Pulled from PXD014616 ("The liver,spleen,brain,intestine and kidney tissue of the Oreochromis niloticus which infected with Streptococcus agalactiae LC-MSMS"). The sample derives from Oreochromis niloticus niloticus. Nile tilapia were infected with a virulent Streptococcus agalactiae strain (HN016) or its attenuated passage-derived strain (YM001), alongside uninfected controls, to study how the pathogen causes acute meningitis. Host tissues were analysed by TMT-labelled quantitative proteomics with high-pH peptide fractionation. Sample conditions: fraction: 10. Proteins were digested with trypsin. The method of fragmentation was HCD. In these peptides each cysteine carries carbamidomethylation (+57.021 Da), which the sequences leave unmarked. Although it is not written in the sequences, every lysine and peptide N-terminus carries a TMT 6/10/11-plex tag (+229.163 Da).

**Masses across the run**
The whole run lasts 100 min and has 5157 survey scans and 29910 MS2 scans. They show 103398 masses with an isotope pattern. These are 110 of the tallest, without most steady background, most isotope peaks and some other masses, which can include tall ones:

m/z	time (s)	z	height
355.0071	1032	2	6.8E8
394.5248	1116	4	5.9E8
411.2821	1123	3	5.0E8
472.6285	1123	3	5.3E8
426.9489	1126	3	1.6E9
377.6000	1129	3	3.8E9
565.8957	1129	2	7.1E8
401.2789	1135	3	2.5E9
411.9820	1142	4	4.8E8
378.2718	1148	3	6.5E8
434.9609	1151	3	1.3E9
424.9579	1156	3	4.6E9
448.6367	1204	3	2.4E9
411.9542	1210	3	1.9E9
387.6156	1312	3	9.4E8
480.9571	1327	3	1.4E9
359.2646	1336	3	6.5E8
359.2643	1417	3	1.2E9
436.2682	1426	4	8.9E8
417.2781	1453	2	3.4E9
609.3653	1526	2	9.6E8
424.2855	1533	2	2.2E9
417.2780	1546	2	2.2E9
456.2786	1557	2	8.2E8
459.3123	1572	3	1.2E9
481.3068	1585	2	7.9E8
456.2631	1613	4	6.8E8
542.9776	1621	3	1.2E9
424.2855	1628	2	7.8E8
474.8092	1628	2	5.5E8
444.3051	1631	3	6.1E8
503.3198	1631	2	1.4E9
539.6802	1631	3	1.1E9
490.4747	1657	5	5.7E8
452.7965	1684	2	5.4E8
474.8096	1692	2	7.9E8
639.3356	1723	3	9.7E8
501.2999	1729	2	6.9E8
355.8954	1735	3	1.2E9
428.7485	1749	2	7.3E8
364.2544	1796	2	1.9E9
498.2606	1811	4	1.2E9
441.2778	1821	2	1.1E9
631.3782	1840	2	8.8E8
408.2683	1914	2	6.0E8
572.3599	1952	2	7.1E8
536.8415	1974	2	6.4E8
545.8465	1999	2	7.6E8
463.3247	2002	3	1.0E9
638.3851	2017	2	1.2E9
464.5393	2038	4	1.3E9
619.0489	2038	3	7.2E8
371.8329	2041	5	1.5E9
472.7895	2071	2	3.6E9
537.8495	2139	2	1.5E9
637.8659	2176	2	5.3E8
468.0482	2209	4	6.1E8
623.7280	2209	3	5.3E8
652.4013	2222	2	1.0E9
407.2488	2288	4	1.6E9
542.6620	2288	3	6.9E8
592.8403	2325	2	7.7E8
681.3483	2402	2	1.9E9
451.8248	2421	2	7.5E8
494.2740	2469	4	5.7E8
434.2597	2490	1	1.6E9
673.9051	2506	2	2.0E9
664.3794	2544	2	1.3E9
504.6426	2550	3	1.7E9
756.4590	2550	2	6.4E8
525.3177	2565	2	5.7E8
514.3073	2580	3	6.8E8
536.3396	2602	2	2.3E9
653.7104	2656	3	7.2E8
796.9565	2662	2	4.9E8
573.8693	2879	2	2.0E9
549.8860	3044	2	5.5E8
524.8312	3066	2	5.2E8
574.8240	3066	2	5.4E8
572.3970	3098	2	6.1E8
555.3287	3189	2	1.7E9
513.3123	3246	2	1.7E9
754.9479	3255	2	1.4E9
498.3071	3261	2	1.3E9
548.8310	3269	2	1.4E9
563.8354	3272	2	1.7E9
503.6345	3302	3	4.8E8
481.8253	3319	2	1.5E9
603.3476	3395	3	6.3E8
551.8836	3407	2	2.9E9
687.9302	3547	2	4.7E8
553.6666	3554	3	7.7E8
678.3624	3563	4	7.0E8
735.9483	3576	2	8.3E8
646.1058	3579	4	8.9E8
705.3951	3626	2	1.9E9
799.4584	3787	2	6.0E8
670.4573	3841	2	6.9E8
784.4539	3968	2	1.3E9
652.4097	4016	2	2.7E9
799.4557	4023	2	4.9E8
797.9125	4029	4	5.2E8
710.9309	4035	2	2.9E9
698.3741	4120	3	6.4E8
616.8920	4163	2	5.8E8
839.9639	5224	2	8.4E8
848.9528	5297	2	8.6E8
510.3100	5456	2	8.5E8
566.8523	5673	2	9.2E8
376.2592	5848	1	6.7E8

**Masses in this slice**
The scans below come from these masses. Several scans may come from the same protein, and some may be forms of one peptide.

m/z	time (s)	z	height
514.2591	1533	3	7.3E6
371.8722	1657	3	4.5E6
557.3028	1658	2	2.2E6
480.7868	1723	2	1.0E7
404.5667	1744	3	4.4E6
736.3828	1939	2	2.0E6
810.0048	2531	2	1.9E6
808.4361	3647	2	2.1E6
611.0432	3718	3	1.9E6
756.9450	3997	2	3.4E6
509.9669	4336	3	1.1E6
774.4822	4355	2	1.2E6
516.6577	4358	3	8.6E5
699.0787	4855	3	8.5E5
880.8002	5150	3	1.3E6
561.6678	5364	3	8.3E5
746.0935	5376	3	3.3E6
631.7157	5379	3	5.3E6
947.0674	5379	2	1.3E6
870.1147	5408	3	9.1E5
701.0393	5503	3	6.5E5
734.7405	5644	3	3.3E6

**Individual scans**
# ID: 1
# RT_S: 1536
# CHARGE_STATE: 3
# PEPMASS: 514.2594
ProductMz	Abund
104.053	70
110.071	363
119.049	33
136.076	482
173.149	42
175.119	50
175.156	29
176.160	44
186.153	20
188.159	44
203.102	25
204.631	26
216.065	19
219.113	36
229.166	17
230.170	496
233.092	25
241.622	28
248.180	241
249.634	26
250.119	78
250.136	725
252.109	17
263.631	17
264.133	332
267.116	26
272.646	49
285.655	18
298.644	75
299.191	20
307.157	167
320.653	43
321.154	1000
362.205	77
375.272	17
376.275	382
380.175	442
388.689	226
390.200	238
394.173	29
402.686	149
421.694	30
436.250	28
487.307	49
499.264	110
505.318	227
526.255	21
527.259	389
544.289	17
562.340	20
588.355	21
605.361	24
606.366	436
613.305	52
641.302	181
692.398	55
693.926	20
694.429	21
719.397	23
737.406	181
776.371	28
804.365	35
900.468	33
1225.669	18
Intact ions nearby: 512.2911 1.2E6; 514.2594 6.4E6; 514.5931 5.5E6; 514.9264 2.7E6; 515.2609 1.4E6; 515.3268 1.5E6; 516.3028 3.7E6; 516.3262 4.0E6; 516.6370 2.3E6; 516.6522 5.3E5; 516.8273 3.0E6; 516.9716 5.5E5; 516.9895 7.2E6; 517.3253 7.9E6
Fragment ions: y1 +K (376.28), y2 +E (505.32), y3 +T (606.37), y4 +M (737.41), y5 +Y (900.47), b1 +C (390.20), b2 +H (527.26), b2^2 (264.13), b3 +N (641.30), b3^2 (321.15), b4 +Y (804.37), b4^2 (402.69), y2-H2O (487.31), y3-H2O (588.36), y4-H2O (719.40), b4-NH3^2 (394.17), a1 (362.21), a2 (499.26), a3 (613.31), a4 (776.37), internal-HN (252.11), M immonium (104.05), H immonium (110.07), Y immonium (136.08), tag ion (230.17)
Peptide matches:
* CHNYMTEK, probability 0.99
From: Thioredoxin-related transmembrane protein 1 (TMX1, A0A669FAY3)

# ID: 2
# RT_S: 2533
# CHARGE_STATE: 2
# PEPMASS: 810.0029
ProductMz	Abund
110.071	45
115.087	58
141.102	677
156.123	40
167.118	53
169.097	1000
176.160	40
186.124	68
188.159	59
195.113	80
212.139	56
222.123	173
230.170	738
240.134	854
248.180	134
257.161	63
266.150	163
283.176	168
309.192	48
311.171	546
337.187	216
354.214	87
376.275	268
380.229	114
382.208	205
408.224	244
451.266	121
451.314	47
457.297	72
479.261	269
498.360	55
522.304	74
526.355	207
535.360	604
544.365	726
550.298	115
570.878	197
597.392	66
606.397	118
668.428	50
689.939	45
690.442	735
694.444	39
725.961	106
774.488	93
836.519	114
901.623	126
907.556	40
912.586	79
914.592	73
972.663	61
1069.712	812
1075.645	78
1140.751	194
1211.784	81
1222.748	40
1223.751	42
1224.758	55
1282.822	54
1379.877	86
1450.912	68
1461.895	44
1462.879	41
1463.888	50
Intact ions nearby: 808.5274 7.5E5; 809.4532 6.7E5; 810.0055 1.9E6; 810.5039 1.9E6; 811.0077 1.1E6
Fragment ions: -
Peptide matches: unknown

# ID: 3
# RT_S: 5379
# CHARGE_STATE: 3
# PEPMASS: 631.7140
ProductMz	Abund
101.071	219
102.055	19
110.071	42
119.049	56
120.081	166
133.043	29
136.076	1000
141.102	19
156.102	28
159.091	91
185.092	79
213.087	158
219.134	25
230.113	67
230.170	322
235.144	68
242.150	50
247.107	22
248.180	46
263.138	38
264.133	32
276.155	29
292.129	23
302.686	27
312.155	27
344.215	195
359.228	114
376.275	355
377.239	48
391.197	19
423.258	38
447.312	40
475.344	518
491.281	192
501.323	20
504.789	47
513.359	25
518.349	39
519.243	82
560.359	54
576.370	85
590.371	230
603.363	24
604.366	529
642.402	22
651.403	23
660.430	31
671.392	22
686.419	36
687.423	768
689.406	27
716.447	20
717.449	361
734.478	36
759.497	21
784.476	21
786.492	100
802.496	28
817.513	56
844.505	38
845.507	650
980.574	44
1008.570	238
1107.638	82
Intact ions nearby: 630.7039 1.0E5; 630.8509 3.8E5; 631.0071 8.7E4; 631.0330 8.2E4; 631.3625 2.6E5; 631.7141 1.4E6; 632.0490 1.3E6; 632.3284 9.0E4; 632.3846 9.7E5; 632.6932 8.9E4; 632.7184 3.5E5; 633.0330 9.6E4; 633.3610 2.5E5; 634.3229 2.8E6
Fragment ions: y1 +K (376.28), y2 +V (475.34), y3 +D (590.37), y4 +P (687.42), y4^2 (344.22), y5 +V (786.49), b1 +F (377.24), b2 +N (491.28), b3 +L (604.37), b4 +L (717.45), b5 +Q (845.51), b6 +Y (1008.57), b7 +V (1107.64), a3 (576.37), a5 (817.51), a6 (980.57), internal-PD-CO (185.09), internal-PD (213.09), internal-YV-CO (235.14), internal-LQ (242.15), internal-YV (263.14), internal-QY-CO (264.13), internal-QY (292.13), internal-VPD (312.16), internal-QYV (391.20), Q immonium (101.07), F immonium (120.08), Y immonium (136.08), tag ion (230.17)
Peptide matches:
* FNLLQYVVPDVK, probability 0.99
From: Eukaryotic translation initiation factor 3 subunit A (EIF3A, I3JVW1)

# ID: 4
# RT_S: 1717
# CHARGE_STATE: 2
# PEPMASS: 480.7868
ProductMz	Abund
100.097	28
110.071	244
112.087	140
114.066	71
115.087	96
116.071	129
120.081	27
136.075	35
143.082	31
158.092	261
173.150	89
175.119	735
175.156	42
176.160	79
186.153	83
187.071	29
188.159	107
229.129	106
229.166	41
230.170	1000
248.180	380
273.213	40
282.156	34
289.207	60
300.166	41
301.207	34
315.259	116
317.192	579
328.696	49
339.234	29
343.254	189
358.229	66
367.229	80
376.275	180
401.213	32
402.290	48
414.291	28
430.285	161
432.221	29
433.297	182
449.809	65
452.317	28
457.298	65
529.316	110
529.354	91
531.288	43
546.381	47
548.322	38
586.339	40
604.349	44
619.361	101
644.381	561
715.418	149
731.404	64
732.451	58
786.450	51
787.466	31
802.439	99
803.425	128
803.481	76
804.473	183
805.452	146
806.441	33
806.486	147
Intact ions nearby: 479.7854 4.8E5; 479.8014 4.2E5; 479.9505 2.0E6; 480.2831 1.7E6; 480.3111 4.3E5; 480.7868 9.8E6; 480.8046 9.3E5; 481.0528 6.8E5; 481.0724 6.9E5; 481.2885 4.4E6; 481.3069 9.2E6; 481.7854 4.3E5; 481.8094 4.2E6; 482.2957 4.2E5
Fragment ions: y1 +R (175.12), y3 +AA (317.19), y4 +D (432.22), y5 +V (531.29), b2 +VT (430.29), b3 +V (529.35), b4 +D (644.38), b5 +A (715.42), b6 +A (786.45), y1-NH3 (158.09), y2-NH3 (229.13), y3-NH3 (300.17), a2 (402.29), R-NH3 immonium (112.09), tag ion (230.17)
Peptide matches:
* VTVDAAR, probability 0.50
* SIVDAAR, probability 0.05
More than one peptide fits the precursor and some of the fragments.

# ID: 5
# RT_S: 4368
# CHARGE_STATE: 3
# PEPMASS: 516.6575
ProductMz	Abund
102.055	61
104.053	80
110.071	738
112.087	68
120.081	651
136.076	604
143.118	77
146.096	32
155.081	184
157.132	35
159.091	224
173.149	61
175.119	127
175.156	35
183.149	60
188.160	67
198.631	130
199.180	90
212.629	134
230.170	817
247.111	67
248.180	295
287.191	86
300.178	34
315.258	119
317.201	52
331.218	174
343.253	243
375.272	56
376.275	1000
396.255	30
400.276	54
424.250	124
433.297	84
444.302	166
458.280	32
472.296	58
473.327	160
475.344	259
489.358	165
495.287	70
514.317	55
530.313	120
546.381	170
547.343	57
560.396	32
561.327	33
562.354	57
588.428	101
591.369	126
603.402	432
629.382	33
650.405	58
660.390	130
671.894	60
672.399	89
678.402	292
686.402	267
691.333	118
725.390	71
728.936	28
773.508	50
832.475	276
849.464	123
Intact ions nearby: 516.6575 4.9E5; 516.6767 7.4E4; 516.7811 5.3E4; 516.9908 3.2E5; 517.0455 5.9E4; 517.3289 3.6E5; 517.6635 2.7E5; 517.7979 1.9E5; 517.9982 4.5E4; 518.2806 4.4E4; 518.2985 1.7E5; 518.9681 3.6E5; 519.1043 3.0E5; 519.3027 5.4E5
Fragment ions: y1 +K (376.28), y2 +L (489.36), y3 +G (546.38), y4 +G (603.40), y6 +GL (773.51), b1 +I (343.25), b2 +T (444.30), b3 +F (591.37), b4 +S (678.40), b6 +PG (832.48), b4-H2O (660.39), a1 (315.26), a4 (650.41), F immonium (120.08), tag ion (230.17)
Peptide matches:
* ITFSPGLGGLK, probability 0.99
From: Chromosome 4 open reading frame 33 (C4orf33, I3J697)

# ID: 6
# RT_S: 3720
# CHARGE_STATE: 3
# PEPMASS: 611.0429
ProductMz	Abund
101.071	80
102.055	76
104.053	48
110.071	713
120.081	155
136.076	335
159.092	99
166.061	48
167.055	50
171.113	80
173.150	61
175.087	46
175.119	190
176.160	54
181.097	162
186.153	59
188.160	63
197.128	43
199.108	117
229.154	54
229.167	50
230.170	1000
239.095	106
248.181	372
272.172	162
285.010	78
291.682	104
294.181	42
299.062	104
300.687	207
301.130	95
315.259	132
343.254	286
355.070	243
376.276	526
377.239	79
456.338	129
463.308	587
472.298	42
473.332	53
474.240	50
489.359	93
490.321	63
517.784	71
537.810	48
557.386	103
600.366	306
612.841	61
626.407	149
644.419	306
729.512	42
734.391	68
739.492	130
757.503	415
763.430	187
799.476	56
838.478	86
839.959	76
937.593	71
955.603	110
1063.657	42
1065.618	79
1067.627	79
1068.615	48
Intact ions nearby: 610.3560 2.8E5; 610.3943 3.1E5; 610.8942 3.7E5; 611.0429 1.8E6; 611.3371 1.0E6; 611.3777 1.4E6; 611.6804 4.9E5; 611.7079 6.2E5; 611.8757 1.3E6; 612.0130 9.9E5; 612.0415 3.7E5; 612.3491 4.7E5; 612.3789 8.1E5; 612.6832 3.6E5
Fragment ions: y1 +K (376.28), y2 +S (463.31), y3 +H (600.37), y3^2 (300.69), y4 +Y (763.43), y7^2 +PTI (537.81), b1 +I (343.25), b2 +I (456.34), b3 +T (557.39), b4 +S (644.42), b5 +L (757.50), b7 +PT (955.60), y3-H2O^2 (291.68), b4-H2O (626.41), b5-H2O (739.49), b7-H2O (937.59), a1 (315.26), a5 (729.51), internal-PT-CO (171.11), internal-PT-H2O (181.10), internal-PT (199.11), internal-YH (301.13), H immonium (110.07), Y immonium (136.08), tag ion (230.17)
Peptide matches:
* IITSLPTIYHSK, probability 0.99
From: Thioredoxin-related transmembrane protein 1 (TMX1, A0A669FAY3)

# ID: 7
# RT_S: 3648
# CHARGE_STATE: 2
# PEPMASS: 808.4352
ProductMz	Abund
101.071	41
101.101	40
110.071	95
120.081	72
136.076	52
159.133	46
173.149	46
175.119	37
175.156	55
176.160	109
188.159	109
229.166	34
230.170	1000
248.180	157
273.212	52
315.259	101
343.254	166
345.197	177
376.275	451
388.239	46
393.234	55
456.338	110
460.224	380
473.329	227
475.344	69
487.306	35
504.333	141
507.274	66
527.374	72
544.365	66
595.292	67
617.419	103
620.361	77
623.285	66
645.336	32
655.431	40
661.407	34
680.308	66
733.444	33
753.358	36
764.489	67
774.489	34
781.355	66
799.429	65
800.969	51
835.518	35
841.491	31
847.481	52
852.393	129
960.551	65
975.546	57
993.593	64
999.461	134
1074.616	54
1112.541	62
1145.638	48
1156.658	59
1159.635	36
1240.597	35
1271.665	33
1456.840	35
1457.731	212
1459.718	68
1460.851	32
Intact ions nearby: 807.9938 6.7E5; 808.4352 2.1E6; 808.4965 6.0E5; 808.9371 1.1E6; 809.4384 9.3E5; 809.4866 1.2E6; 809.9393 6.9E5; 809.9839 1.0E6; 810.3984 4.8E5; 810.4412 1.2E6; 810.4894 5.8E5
Fragment ions: y1 +K (376.28), y2 +Q (504.33), y3 +L (617.42), y4 +F (764.49), y5 +A (835.52), y7 +GT (993.59), y8 +Y (1156.66), b1 +D (345.20), b2 +D (460.22), b3 +Y (623.29), b4 +G (680.31), b5 +T (781.36), b6 +A (852.39), b7 +F (999.46), b8 +L (1112.54), b9 +Q (1240.60), y2-NH3 (487.31), a3 (595.29), a5 (753.36), precursor-H2O^2 (799.43), Q immonium (101.07), F immonium (120.08), Y immonium (136.08), tag ion (230.17)
Peptide matches:
* DDYGTAFLQK, probability 0.99
From: Retinol dehydrogenase 7 (LOC100692598, I3K1C7)

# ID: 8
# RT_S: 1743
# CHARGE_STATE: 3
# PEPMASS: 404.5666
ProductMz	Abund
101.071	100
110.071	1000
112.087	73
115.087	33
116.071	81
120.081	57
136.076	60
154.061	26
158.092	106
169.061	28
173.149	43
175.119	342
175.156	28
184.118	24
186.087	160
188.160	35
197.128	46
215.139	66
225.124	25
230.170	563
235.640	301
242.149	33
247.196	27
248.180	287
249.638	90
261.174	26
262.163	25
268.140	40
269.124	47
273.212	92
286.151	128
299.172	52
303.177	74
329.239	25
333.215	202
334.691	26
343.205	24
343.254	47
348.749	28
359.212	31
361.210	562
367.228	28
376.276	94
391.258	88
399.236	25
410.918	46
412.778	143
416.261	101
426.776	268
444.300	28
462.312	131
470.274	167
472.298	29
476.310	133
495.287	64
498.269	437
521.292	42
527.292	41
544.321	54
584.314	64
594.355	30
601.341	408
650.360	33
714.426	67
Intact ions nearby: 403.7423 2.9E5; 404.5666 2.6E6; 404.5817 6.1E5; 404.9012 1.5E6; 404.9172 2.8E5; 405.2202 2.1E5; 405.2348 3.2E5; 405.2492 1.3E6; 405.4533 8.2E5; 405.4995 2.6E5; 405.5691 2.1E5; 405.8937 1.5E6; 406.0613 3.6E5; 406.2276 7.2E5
Fragment ions: y1 +R (175.12), y2 +Q (303.18), y3 +I (416.26), y4 +Q (544.32), y5 +G (601.34), y6 +L (714.43), b1 +M (361.21), b2 +H (498.27), b2^2 (249.64), b4^2 +LG (334.69), y1-NH3 (158.09), y2-NH3 (286.15), y3-NH3 (399.24), y4-NH3 (527.29), y5-NH3 (584.31), b4-H2O (650.36), a1 (333.22), a2 (470.27), internal-GQ (186.09), internal-QI (242.15), internal-LGQ (299.17), Q immonium (101.07), H immonium (110.07), R-NH3 immonium (112.09), tag ion (230.17)
Peptide matches:
* MHLGQIQR, probability 0.99
From: Eukaryotic translation initiation factor 3 subunit A (EIF3A, I3JVW1)

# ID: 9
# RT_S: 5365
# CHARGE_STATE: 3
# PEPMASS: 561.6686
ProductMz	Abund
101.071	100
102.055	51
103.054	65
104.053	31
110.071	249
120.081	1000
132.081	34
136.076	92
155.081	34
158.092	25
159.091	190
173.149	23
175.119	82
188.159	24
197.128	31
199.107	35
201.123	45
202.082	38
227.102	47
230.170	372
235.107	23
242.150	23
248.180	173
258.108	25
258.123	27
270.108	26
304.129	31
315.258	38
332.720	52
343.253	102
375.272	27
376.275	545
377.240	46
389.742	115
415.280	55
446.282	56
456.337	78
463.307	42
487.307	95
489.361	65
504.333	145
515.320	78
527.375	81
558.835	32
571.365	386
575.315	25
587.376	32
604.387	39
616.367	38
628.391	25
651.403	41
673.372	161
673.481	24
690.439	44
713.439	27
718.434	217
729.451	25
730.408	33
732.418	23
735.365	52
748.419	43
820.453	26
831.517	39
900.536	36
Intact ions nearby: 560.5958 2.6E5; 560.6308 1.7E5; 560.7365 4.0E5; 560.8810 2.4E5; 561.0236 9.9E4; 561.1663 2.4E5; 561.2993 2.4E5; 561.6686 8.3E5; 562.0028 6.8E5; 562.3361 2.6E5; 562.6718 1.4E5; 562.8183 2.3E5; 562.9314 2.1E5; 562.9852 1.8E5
Fragment ions: y1 +K (376.28), y2 +Q (504.33), y3 +F (651.40), b1 +L (343.25), b2 +I (456.34), b3 +D (571.37), b4 +F (718.43), b5 +L (831.52), y2-NH3 (487.31), y4-NH3 (748.42), b6-H2O (900.54), a1 (315.26), a4 (690.44), internal-LS (201.12), internal-SN (202.08), Q immonium (101.07), F immonium (120.08), tag ion (230.17)
Peptide matches:
* LIDFLSNFQK, probability 0.99
From: a variant or close relative of Calcium binding protein 39, like 1 (cab39l1, A0A669EE94)

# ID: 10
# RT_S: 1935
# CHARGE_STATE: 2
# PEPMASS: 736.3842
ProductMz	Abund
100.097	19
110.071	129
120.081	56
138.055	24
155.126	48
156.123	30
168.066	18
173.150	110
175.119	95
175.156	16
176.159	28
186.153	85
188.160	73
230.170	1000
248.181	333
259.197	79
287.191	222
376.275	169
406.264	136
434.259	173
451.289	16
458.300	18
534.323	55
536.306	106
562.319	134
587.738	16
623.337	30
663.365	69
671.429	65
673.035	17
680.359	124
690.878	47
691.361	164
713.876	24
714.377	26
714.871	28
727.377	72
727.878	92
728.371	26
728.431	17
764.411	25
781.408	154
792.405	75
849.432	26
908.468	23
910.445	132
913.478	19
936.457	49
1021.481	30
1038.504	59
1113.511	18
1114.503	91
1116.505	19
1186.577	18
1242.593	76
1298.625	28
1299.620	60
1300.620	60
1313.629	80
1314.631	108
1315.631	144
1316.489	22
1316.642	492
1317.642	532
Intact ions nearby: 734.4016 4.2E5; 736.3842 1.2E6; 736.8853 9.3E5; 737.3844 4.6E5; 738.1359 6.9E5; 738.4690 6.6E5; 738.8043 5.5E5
Fragment ions: y1 +K (376.28), y2 +C (536.31), y3 +S (623.34), y4 +G (680.36), y5 +T (781.41), y6 +E (910.45), y7 +Q (1038.50), b1 +G (287.19), b2 +F (434.26), b3 +Q (562.32), b4 +E (691.36), b5 +T (792.41), b6 +G (849.43), b7 +S (936.46), y7-NH3 (1021.48), a1 (259.20), a2 (406.26), a3 (534.32), a4 (663.37), a5 (764.41), a7 (908.47), precursor-H2O^2 (727.38), F immonium (120.08), tag ion (230.17), precursor-H2O^2 isotope (727.88)
Peptide matches:
* GFQETGSCK, probability 0.99
From: mRNA decay activator protein ZFP36 (zgc:162730, A0A669AZ32)

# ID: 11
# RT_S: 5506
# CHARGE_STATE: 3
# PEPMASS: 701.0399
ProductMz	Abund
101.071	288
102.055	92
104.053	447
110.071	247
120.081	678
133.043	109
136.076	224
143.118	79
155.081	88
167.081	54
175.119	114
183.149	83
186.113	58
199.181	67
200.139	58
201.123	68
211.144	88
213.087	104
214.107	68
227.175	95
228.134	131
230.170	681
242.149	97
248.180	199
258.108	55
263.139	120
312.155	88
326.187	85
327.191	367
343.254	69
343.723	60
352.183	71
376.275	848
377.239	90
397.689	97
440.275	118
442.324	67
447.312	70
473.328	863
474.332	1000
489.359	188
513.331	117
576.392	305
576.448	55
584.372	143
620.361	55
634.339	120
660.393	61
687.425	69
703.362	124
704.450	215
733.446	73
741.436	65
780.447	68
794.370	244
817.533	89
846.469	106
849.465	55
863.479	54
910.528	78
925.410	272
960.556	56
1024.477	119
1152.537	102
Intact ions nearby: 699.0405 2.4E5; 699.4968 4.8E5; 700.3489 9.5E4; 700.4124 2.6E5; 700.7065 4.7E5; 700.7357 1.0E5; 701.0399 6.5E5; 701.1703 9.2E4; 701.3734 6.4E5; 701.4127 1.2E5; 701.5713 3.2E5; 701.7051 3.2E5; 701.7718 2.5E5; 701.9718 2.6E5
Fragment ions: y1 +K (376.28), y2 +L (489.36), y3 +S (576.39), y4 +Q (704.45), y5 +L (817.53), b1 +F (377.24), b3 +EQ (634.34), b4 +C (794.37), b5 +M (925.41), b6 +V (1024.48), b7 +Q (1152.54), y4-NH3 (687.43), y4-H2O^2 (343.72), Q immonium (101.07), E immonium (102.06), M immonium (104.05), F immonium (120.08), C(cam) immonium (133.04), tag ion (230.17)
Peptide matches:
* FEQCMVQMLQSLK picked at isotope +1, probability 0.99
From: Exocyst complex component 2 (EXOC2, I3JGS7)

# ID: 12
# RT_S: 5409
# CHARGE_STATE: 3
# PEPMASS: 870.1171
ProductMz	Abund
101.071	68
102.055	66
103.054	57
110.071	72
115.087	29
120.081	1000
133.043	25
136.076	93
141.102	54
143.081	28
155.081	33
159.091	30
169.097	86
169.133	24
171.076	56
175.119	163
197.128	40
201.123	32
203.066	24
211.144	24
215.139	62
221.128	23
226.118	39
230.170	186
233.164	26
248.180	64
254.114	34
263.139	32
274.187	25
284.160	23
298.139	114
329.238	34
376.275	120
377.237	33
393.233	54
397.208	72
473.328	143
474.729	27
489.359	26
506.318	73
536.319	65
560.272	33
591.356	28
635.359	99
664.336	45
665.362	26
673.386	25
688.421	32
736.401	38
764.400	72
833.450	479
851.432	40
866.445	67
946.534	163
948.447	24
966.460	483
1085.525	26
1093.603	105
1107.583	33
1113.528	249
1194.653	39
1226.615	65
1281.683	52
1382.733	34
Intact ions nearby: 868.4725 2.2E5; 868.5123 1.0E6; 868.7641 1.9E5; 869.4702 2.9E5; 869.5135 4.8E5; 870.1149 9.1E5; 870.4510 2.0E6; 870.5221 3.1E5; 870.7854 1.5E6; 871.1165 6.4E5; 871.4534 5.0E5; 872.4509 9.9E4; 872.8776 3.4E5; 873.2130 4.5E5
Fragment ions: y1 +R (175.12), y2 +V (274.19), y4 +VY (536.32), y5 +E (665.36), y6 +A (736.40), y7 +P (833.45), y8 +I (946.53), y9 +F (1093.60), y10 +T (1194.65), y11 +S (1281.68), y12 +T (1382.73), b1 +Y (393.23), b2 +I (506.32), b3 +E (635.36), b4 +E (764.40), b5 +S (851.43), b6 +D (966.46), b7 +F (1113.53), b8 +L (1226.62), b6-H2O (948.45), internal-PA-CO (141.10), internal-PA (169.10), internal-LT-H2O (197.13), internal-SD (203.07), internal-IP (211.14), internal-LT (215.14), internal-VY (263.14), internal-PAE (298.14), internal-PAEV (397.21), internal-PAEVY (560.27), E immonium (102.06), F immonium (120.08), Y immonium (136.08), tag ion (230.17)
Peptide matches:
* YIEESDFLTSTFIPAEVYVR, probability 0.99
From: Acid phosphatase 6, lysophosphatidic (ACP6, I3KG73)

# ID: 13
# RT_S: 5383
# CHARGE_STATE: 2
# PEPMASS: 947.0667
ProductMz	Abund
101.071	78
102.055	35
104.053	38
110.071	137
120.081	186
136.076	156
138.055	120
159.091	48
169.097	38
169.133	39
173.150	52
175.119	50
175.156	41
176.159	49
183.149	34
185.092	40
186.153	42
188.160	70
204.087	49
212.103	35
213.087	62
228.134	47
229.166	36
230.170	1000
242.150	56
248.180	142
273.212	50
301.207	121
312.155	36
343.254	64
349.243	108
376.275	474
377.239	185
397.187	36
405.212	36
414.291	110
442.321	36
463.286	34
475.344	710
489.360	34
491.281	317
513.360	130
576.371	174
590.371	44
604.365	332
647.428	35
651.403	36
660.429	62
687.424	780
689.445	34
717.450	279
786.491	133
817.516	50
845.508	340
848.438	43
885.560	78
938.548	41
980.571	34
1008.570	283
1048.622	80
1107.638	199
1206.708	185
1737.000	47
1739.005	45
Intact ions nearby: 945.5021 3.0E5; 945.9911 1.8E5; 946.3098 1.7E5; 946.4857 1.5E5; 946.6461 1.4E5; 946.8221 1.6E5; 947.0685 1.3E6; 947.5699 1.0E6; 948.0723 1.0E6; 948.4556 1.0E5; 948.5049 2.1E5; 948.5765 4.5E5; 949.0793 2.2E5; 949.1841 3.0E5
Same neutral mass as scan 3, at another charge and at about the same time. Recurring here: that scan's b5, b6, b7, y1, y2, y3, y4 and y5.
Fragment ions: y1 +K (376.28), y2 +V (475.34), y3 +D (590.37), y4 +P (687.42), y5 +V (786.49), y6 +V (885.56), y7 +Y (1048.62), b1 +F (377.24), b2 +N (491.28), b3 +L (604.37), b4 +L (717.45), b5 +Q (845.51), b6 +Y (1008.57), b7 +V (1107.64), b8 +V (1206.71), a1 (349.24), a2 (463.29), a3 (576.37), a5 (817.52), a6 (980.57), precursor-NH3^2 (938.55), internal-PD-CO (185.09), internal-PD (213.09), internal-NL (228.13), internal-LQ (242.15), internal-VPD (312.16), internal-LQY (405.21), Q immonium (101.07), F immonium (120.08), Y immonium (136.08), tag ion (230.17)
Peptide matches:
* FNLLQYVVPDVK, probability 0.99
From: Eukaryotic translation initiation factor 3 subunit A (EIF3A, I3JVW1)

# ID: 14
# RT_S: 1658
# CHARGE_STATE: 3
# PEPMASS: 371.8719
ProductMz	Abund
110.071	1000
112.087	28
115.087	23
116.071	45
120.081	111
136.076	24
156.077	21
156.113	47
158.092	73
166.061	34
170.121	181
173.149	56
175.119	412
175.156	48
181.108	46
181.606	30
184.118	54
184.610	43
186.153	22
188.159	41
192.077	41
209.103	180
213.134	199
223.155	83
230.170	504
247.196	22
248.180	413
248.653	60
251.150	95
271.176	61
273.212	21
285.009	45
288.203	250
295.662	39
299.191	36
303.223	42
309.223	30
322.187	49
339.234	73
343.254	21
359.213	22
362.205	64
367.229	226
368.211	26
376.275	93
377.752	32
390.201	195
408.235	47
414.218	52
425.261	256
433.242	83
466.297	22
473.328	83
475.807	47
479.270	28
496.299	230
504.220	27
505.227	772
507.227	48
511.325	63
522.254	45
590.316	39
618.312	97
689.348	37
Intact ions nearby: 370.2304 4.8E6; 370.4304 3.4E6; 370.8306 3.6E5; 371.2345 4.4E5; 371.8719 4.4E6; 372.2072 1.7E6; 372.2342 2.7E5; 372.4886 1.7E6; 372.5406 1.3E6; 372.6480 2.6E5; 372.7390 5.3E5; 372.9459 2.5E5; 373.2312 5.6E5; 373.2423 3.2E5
Fragment ions: y1 +R (175.12), y2 +L (288.20), y3 +H (425.26), y3^2 (213.13), y4 +A (496.30), y4^2 (248.65), b1 +C (390.20), b2 +D (505.23), b3 +I (618.31), b4 +A (689.35), y1-NH3 (158.09), y2-NH3 (271.18), y3-NH3 (408.24), y4-NH3 (479.27), a1 (362.21), a3 (590.32), internal-AH-CO (181.11), internal-AH (209.10), internal-HL-CO (223.16), internal-HL (251.15), internal-IAH (322.19), H immonium (110.07), R-NH3 immonium (112.09), tag ion (230.17)
Peptide matches:
* CDIAHLR, probability 0.99
From: Granulin b (grnb, I3KNY1)

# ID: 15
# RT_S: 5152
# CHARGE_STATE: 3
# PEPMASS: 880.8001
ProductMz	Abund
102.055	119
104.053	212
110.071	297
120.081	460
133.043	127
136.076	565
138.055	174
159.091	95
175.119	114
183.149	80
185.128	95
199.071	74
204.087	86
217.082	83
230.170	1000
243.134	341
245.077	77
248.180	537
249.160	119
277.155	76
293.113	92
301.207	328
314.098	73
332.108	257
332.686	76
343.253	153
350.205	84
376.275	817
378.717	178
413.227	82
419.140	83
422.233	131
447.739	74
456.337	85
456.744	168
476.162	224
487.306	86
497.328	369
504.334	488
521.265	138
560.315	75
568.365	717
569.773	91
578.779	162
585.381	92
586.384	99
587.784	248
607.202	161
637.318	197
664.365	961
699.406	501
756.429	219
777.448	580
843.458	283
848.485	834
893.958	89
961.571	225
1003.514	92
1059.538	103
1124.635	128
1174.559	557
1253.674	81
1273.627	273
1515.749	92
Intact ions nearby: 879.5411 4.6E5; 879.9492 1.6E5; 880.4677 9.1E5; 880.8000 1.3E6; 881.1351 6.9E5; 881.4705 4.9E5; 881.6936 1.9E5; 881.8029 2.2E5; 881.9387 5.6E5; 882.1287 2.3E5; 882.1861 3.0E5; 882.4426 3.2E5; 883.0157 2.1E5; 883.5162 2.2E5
Fragment ions: y1 +K (376.28), y2 +Q (504.33), y3 +C (664.37), y3^2 (332.69), y4 +I (777.45), y5 +A (848.49), y6 +I (961.57), y7 +Y (1124.64), y8 +E (1253.67), b1 +A (301.21), b3 +PV (497.33), b4 +A (568.37), b5 +M (699.41), b6 +G (756.43), b7 +S (843.46), b9 +SE (1059.54), b10 +D (1174.56), b11 +V (1273.63), b13 +LE (1515.75), y2-NH3 (487.31), internal-IA (185.13), internal-SE-H2O (199.07), internal-SE (217.08), internal-LE (243.13), internal-ED (245.08), internal-YI-CO (249.16), internal-YI (277.16), internal-EY (293.11), internal-SED-H2O (314.10), internal-SED (332.11), internal-SSED (419.14), E immonium (102.06), M immonium (104.05), C(cam) immonium (133.04), Y immonium (136.08), tag ion (230.17)
Peptide matches:
* APVAMGSSEDVLEYIAICQK picked at isotope +1, probability 0.99
From: Fructose-1,6-bisphosphatase 1 (fbp2, I3K9S4)

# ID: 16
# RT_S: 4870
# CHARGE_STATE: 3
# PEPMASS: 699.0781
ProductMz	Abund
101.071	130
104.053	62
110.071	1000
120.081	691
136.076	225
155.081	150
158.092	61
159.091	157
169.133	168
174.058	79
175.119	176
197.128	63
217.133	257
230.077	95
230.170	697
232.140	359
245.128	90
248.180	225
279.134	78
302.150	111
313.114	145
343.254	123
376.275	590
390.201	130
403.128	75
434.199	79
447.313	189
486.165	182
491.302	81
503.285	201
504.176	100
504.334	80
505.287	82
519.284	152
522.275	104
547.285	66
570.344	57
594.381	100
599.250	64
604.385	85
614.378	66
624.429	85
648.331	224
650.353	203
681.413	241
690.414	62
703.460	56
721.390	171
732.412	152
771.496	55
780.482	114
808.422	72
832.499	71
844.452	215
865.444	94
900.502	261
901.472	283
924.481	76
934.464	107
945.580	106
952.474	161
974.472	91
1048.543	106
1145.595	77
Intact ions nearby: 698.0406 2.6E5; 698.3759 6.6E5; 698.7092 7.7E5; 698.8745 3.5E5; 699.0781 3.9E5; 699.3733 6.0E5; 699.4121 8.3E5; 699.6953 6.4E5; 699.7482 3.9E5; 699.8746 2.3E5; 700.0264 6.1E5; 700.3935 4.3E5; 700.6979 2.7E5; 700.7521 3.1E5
Fragment ions: y1 +K (376.28), y2 +D (491.30), y3 +I (604.39), y4 +V (703.46), y5 +E (832.50), y6 +L (945.58), b2 +EY (522.28), b4 +PL (732.41), b6 +PA (900.50), b7^2 +H (519.28), H immonium (110.07), Y immonium (136.08), tag ion (230.17)
Peptide matches:
* EYPLPAHILEVIDK, probability 0.99
From: Probable ATP-dependent RNA helicase DDX23 (DDX23, A0A669BYP8)
Further peaks fit a co-eluting peptide: CLFASGSPFGPVTLSDGR (3+, m/z 699.69): y1 (175.12), y2 (232.14), y4 (434.20), b2 (503.29), y5 (547.29), y6 (648.33), b3 (650.35), b4 (721.39), b5 (808.42), y8 (844.45), b6 (865.44), y9 (901.47), b7 (952.47), y10 (1048.54), y11 (1145.60)

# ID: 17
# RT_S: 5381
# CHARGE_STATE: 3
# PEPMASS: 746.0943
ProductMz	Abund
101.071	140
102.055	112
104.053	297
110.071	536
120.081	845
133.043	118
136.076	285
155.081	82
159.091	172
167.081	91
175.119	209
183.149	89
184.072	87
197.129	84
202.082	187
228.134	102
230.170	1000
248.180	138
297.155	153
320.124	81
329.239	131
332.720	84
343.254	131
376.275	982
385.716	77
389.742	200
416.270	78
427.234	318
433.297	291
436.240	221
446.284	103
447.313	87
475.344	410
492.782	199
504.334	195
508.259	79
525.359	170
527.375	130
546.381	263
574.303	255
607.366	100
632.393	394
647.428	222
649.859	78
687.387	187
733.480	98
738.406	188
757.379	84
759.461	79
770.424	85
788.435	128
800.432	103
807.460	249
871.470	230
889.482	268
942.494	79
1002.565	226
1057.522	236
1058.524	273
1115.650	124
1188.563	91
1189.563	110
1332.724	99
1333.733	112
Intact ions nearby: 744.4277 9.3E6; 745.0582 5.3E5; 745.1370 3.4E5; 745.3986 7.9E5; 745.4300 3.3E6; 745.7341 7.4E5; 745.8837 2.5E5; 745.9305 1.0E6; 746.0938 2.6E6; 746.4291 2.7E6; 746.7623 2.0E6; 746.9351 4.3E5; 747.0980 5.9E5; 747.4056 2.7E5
Fragment ions: y1 +K (376.28), y2 +V (475.34), y3 +A (546.38), y4 +T (647.43), y5 +C (807.46), b4 (574.30), b5 +L (687.39), b6 +T (788.44), b7 +T (889.48), b8 +L (1002.57), b9 +L (1115.65), b6-H2O (770.42), b7-H2O (871.47), E immonium (102.06), C(cam) immonium (133.04), tag ion (230.17)
Peptide matches:
* GTGELTTLLNSLCTAVK, probability 0.99
From: Fructose-1,6-bisphosphatase 1 (fbp2, I3K9S4)

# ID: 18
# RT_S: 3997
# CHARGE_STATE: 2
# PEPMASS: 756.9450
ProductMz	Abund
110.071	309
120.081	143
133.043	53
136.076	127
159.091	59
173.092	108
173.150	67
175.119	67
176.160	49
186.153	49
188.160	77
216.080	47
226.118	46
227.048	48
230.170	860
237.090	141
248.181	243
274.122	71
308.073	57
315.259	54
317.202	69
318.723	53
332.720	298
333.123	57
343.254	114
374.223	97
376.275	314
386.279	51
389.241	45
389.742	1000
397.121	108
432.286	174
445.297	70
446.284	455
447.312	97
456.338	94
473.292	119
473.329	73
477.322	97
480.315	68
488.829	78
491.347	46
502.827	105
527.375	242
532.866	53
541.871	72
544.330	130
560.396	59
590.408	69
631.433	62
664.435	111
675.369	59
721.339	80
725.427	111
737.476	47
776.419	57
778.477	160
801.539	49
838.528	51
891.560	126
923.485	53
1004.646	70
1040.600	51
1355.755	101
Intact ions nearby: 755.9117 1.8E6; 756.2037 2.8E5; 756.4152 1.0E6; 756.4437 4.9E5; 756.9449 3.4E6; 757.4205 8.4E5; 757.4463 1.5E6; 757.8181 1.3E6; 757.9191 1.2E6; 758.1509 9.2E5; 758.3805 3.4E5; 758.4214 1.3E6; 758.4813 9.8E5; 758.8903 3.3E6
Fragment ions: y1 +K (376.28), y2 +T (477.32), y3 +L (590.41), y4 +F (737.48), y5 +T (838.53), y7 +AM (1040.60), b1 +S (317.20), b2 +G (374.22), b3 +V (473.29), b4 +A (544.33), b5 +M (675.37), b6 +T (776.42), b7 +F (923.49), a3 (445.30), F immonium (120.08), tag ion (230.17)
Peptide matches:
* SGVAMTFLTK, probability 0.99
From: Probable ATP-dependent RNA helicase DDX23 (DDX23, A0A669BYP8)

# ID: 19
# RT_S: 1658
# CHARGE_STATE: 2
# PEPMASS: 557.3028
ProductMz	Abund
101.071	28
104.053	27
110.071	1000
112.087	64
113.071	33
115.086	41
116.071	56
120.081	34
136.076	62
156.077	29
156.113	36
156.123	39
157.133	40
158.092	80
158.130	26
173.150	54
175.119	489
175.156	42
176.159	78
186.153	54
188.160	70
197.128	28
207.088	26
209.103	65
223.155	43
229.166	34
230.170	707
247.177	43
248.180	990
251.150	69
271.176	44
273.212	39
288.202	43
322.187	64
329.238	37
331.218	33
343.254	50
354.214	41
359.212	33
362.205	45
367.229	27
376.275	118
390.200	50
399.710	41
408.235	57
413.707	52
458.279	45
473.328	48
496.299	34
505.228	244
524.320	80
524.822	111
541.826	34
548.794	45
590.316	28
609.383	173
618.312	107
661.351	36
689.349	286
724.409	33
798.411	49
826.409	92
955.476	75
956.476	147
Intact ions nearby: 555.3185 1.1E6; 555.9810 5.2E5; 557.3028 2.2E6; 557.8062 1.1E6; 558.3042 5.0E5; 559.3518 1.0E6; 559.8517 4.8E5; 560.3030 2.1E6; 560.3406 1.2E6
Same neutral mass as scan 14, in a different charge state and at about the same time. Recurring here: that scan's b1, b2, b3, b4, y1, y2 and y4.
Fragment ions: y1 +R (175.12), y2 +L (288.20), y4 +AH (496.30), y5 +I (609.38), y6 +D (724.41), b1 +C (390.20), b2 +D (505.23), b3 +I (618.31), b4 +A (689.35), b5 +H (826.41), b5^2 (413.71), y1-NH3 (158.09), y2-NH3 (271.18), y3-NH3 (408.24), a1 (362.21), a3 (590.32), a4 (661.35), a5 (798.41), precursor-NH3^2 (548.79), internal-AH (209.10), internal-HL-CO (223.16), internal-HL (251.15), internal-IAH (322.19), H immonium (110.07), R-NH3 immonium (112.09), tag ion (230.17)
Peptide matches:
* CDIAHLR, probability 0.99
From: Granulin b (grnb, I3KNY1)

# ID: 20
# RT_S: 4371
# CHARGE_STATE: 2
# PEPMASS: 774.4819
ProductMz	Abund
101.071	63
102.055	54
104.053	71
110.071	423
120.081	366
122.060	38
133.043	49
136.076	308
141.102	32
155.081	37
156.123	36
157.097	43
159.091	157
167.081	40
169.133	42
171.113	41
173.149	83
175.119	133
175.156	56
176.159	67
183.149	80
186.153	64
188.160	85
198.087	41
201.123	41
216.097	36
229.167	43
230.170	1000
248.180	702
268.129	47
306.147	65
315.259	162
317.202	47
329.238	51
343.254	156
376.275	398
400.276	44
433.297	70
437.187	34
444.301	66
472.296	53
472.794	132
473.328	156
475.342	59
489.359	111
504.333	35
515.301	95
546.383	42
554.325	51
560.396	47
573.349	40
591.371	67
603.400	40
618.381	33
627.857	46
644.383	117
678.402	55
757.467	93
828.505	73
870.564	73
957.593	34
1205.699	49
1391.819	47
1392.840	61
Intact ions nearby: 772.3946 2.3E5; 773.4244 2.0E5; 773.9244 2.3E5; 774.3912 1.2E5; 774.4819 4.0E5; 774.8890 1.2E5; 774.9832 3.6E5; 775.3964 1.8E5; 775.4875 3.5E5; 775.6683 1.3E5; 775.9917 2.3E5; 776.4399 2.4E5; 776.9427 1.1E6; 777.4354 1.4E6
Same neutral mass as scan 5, in a different charge state and at about the same time. The peaks in common include scan 5's b1, b2, b3, b4, y1, y2, y3 and y4.
Fragment ions: y1 +K (376.28), y2 +L (489.36), y3 +G (546.38), y4 +G (603.40), y7 +PGL (870.56), y8 +S (957.59), y10 +TF (1205.70), b1 +I (343.25), b2 +T (444.30), b3 +F (591.37), b4 +S (678.40), a1 (315.26), F immonium (120.08), tag ion (230.17)
Peptide matches:
* ITFSPGLGGLK, probability 0.95
From: Chromosome 4 open reading frame 33 (C4orf33, I3J697)

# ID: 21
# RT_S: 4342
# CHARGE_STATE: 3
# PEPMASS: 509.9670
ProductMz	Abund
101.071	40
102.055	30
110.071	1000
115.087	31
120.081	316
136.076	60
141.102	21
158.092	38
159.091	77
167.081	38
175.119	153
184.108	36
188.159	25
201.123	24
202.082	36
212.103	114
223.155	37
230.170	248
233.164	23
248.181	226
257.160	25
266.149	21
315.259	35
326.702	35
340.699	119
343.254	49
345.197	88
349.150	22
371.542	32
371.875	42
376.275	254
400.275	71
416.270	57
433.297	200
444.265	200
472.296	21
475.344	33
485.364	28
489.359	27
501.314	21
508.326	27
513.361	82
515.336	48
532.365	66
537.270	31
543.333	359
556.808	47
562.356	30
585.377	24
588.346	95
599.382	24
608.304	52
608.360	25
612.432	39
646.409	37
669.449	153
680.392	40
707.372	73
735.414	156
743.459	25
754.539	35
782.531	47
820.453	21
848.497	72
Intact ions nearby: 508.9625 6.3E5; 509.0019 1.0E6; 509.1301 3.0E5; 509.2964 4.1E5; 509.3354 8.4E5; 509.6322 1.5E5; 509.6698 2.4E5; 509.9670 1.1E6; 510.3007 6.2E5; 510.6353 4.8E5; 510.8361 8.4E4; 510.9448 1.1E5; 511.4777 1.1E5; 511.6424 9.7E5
Fragment ions: y1 +R (175.12), y4 +NIV (501.31), y5 +S (588.35), y6 +F (735.41), y7 +L (848.50), b1 +D (345.20), b2 +V (444.27), b3 +V (543.33), b4 +H (680.39), b4^2 (340.70), y1-NH3 (158.09), y2-NH3 (257.16), a2 (416.27), a3 (515.34), internal-SN (202.08), internal-FSN (349.15), H immonium (110.07), F immonium (120.08), tag ion (230.17)
Peptide matches:
* DVVHLFSNIVR, probability 0.99
From: Calcium binding protein 39, like 1 (cab39l1, A0A669EE94)
Further peaks fit a co-eluting peptide: IGIVGLPNVGK (3+, m/z 509.00): y1 (376.28), b2 (400.28), y2 (433.30), b3 (513.36), y3 (532.37), b4 (612.43), y4 (646.41), b5 (669.45), y5 (743.46), b6 (782.53)

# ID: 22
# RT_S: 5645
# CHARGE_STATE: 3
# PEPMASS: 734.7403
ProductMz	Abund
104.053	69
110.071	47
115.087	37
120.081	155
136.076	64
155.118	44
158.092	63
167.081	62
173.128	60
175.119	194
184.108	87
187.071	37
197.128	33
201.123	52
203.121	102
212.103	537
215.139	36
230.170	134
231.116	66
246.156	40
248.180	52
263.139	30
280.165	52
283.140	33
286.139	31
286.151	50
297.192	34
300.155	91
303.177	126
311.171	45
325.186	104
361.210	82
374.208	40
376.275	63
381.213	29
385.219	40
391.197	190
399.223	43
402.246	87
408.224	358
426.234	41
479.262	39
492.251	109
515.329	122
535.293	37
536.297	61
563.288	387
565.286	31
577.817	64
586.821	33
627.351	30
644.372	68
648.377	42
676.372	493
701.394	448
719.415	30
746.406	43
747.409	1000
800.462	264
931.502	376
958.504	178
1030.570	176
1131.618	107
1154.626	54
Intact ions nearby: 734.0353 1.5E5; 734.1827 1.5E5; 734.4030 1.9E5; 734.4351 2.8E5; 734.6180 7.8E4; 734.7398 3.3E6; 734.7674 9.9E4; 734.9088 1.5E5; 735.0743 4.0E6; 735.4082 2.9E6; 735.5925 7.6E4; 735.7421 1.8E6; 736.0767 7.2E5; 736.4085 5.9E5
Fragment ions: y1 +R (175.12), y2 +A (246.16), y3 +G (303.18), y4 +V (402.25), y5 +L (515.33), y6 +E (644.37), y7 +G (701.39), y8 +V (800.46), y9 +M (931.50), y10 +V (1030.57), y11 +T (1131.62), b1 +M (361.21), b2 +M (492.25), b3 +A (563.29), b4 +I (676.37), b5 +A (747.41), b7 +PN (958.50), y1-NH3 (158.09), y3-NH3 (286.15), y4-NH3 (385.22), y6-NH3 (627.35), b9-H2O (1154.63), a3 (535.29), a4 (648.38), a5 (719.42), internal-TV-CO (173.13), internal-PN-CO (184.11), internal-GE (187.07), internal-LT-H2O (197.13), internal-TV (201.12), internal-VM-CO (203.12), internal-PN (212.10), internal-LT (215.14), internal-VM (231.12), internal-APN (283.14), internal-VGE (286.14), internal-GEL (300.16), internal-PNL (325.19), internal-VGEL (399.22), internal-PNLT (426.23), M immonium (104.05), tag ion (230.17)
Peptide matches:
* MMAIAPNLTVMVGELVGAR, probability 0.99
From: Nucleolar protein 58 (NOP58, I3K650)

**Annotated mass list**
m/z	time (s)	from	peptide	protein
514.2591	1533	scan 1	CHNYMTEK	TMX1
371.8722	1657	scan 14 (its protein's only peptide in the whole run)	CDIAHLR	grnb (rests on one peptide)
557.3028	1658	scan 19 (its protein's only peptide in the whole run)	CDIAHLR	grnb (rests on one peptide)
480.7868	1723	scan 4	VTVDAAR (uncertain)	-
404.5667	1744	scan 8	MHLGQIQR	EIF3A
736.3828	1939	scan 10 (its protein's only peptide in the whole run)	GFQETGSCK	mRNA decay activator protein ZFP36 (A0A669AZ32) (rests on one peptide)
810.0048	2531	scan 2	no label	-
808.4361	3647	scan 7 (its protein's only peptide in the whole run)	DDYGTAFLQK	Retinol dehydrogenase 7 (I3K1C7) (rests on one peptide)
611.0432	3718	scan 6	IITSLPTIYHSK	TMX1
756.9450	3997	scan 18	SGVAMTFLTK	DDX23
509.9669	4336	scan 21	DVVHLFSNIVR	cab39l1
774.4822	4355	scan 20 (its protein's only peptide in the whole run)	ITFSPGLGGLK	C4orf33 (rests on one peptide)
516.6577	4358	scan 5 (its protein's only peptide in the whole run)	ITFSPGLGGLK	C4orf33 (rests on one peptide)
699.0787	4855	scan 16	EYPLPAHILEVIDK	DDX23
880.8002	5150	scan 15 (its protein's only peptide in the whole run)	APVAMGSSEDVLEYIAICQK picked at isotope +1	fbp2 (rests on one peptide)
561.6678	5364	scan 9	LIDFLSNFQK	a variant or close relative of cab39l1
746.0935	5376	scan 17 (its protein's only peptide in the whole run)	GTGELTTLLNSLCTAVK	fbp2 (rests on one peptide)
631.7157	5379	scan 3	FNLLQYVVPDVK	EIF3A
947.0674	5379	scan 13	FNLLQYVVPDVK	EIF3A
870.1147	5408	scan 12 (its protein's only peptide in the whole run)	YIEESDFLTSTFIPAEVYVR	ACP6 (rests on one peptide)
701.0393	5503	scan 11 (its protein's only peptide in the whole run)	FEQCMVQMLQSLK picked at isotope +1	EXOC2 (rests on one peptide)
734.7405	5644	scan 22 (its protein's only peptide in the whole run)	MMAIAPNLTVMVGELVGAR	NOP58 (rests on one peptide)

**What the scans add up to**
- Scans 1 and 6: 2 peptides of Thioredoxin-related transmembrane protein 1 (TMX1, A0A669FAY3). These scans cover residues 112-123 and 181-188 of its 312 residues.
- Scans 3, 8 and 13: 2 peptides of Eukaryotic translation initiation factor 3 subunit A (EIF3A, I3JVW1). These scans cover residues 203-210 and 377-388 of its 1233 residues.
- Scans 9 and 21: 2 peptides of Calcium binding protein 39, like 1 (cab39l1, A0A669EE94) or of its close relatives.
- Scans 15 and 17: 2 peptides of Fructose-1,6-bisphosphatase 1 (fbp2, I3K9S4). These scans cover residues 119-135 and 407-426 of its 709 residues.
- Scans 16 and 18: 2 peptides of Probable ATP-dependent RNA helicase DDX23 (DDX23, A0A669BYP8). These scans cover residues 409-422 and 775-784 of its 834 residues.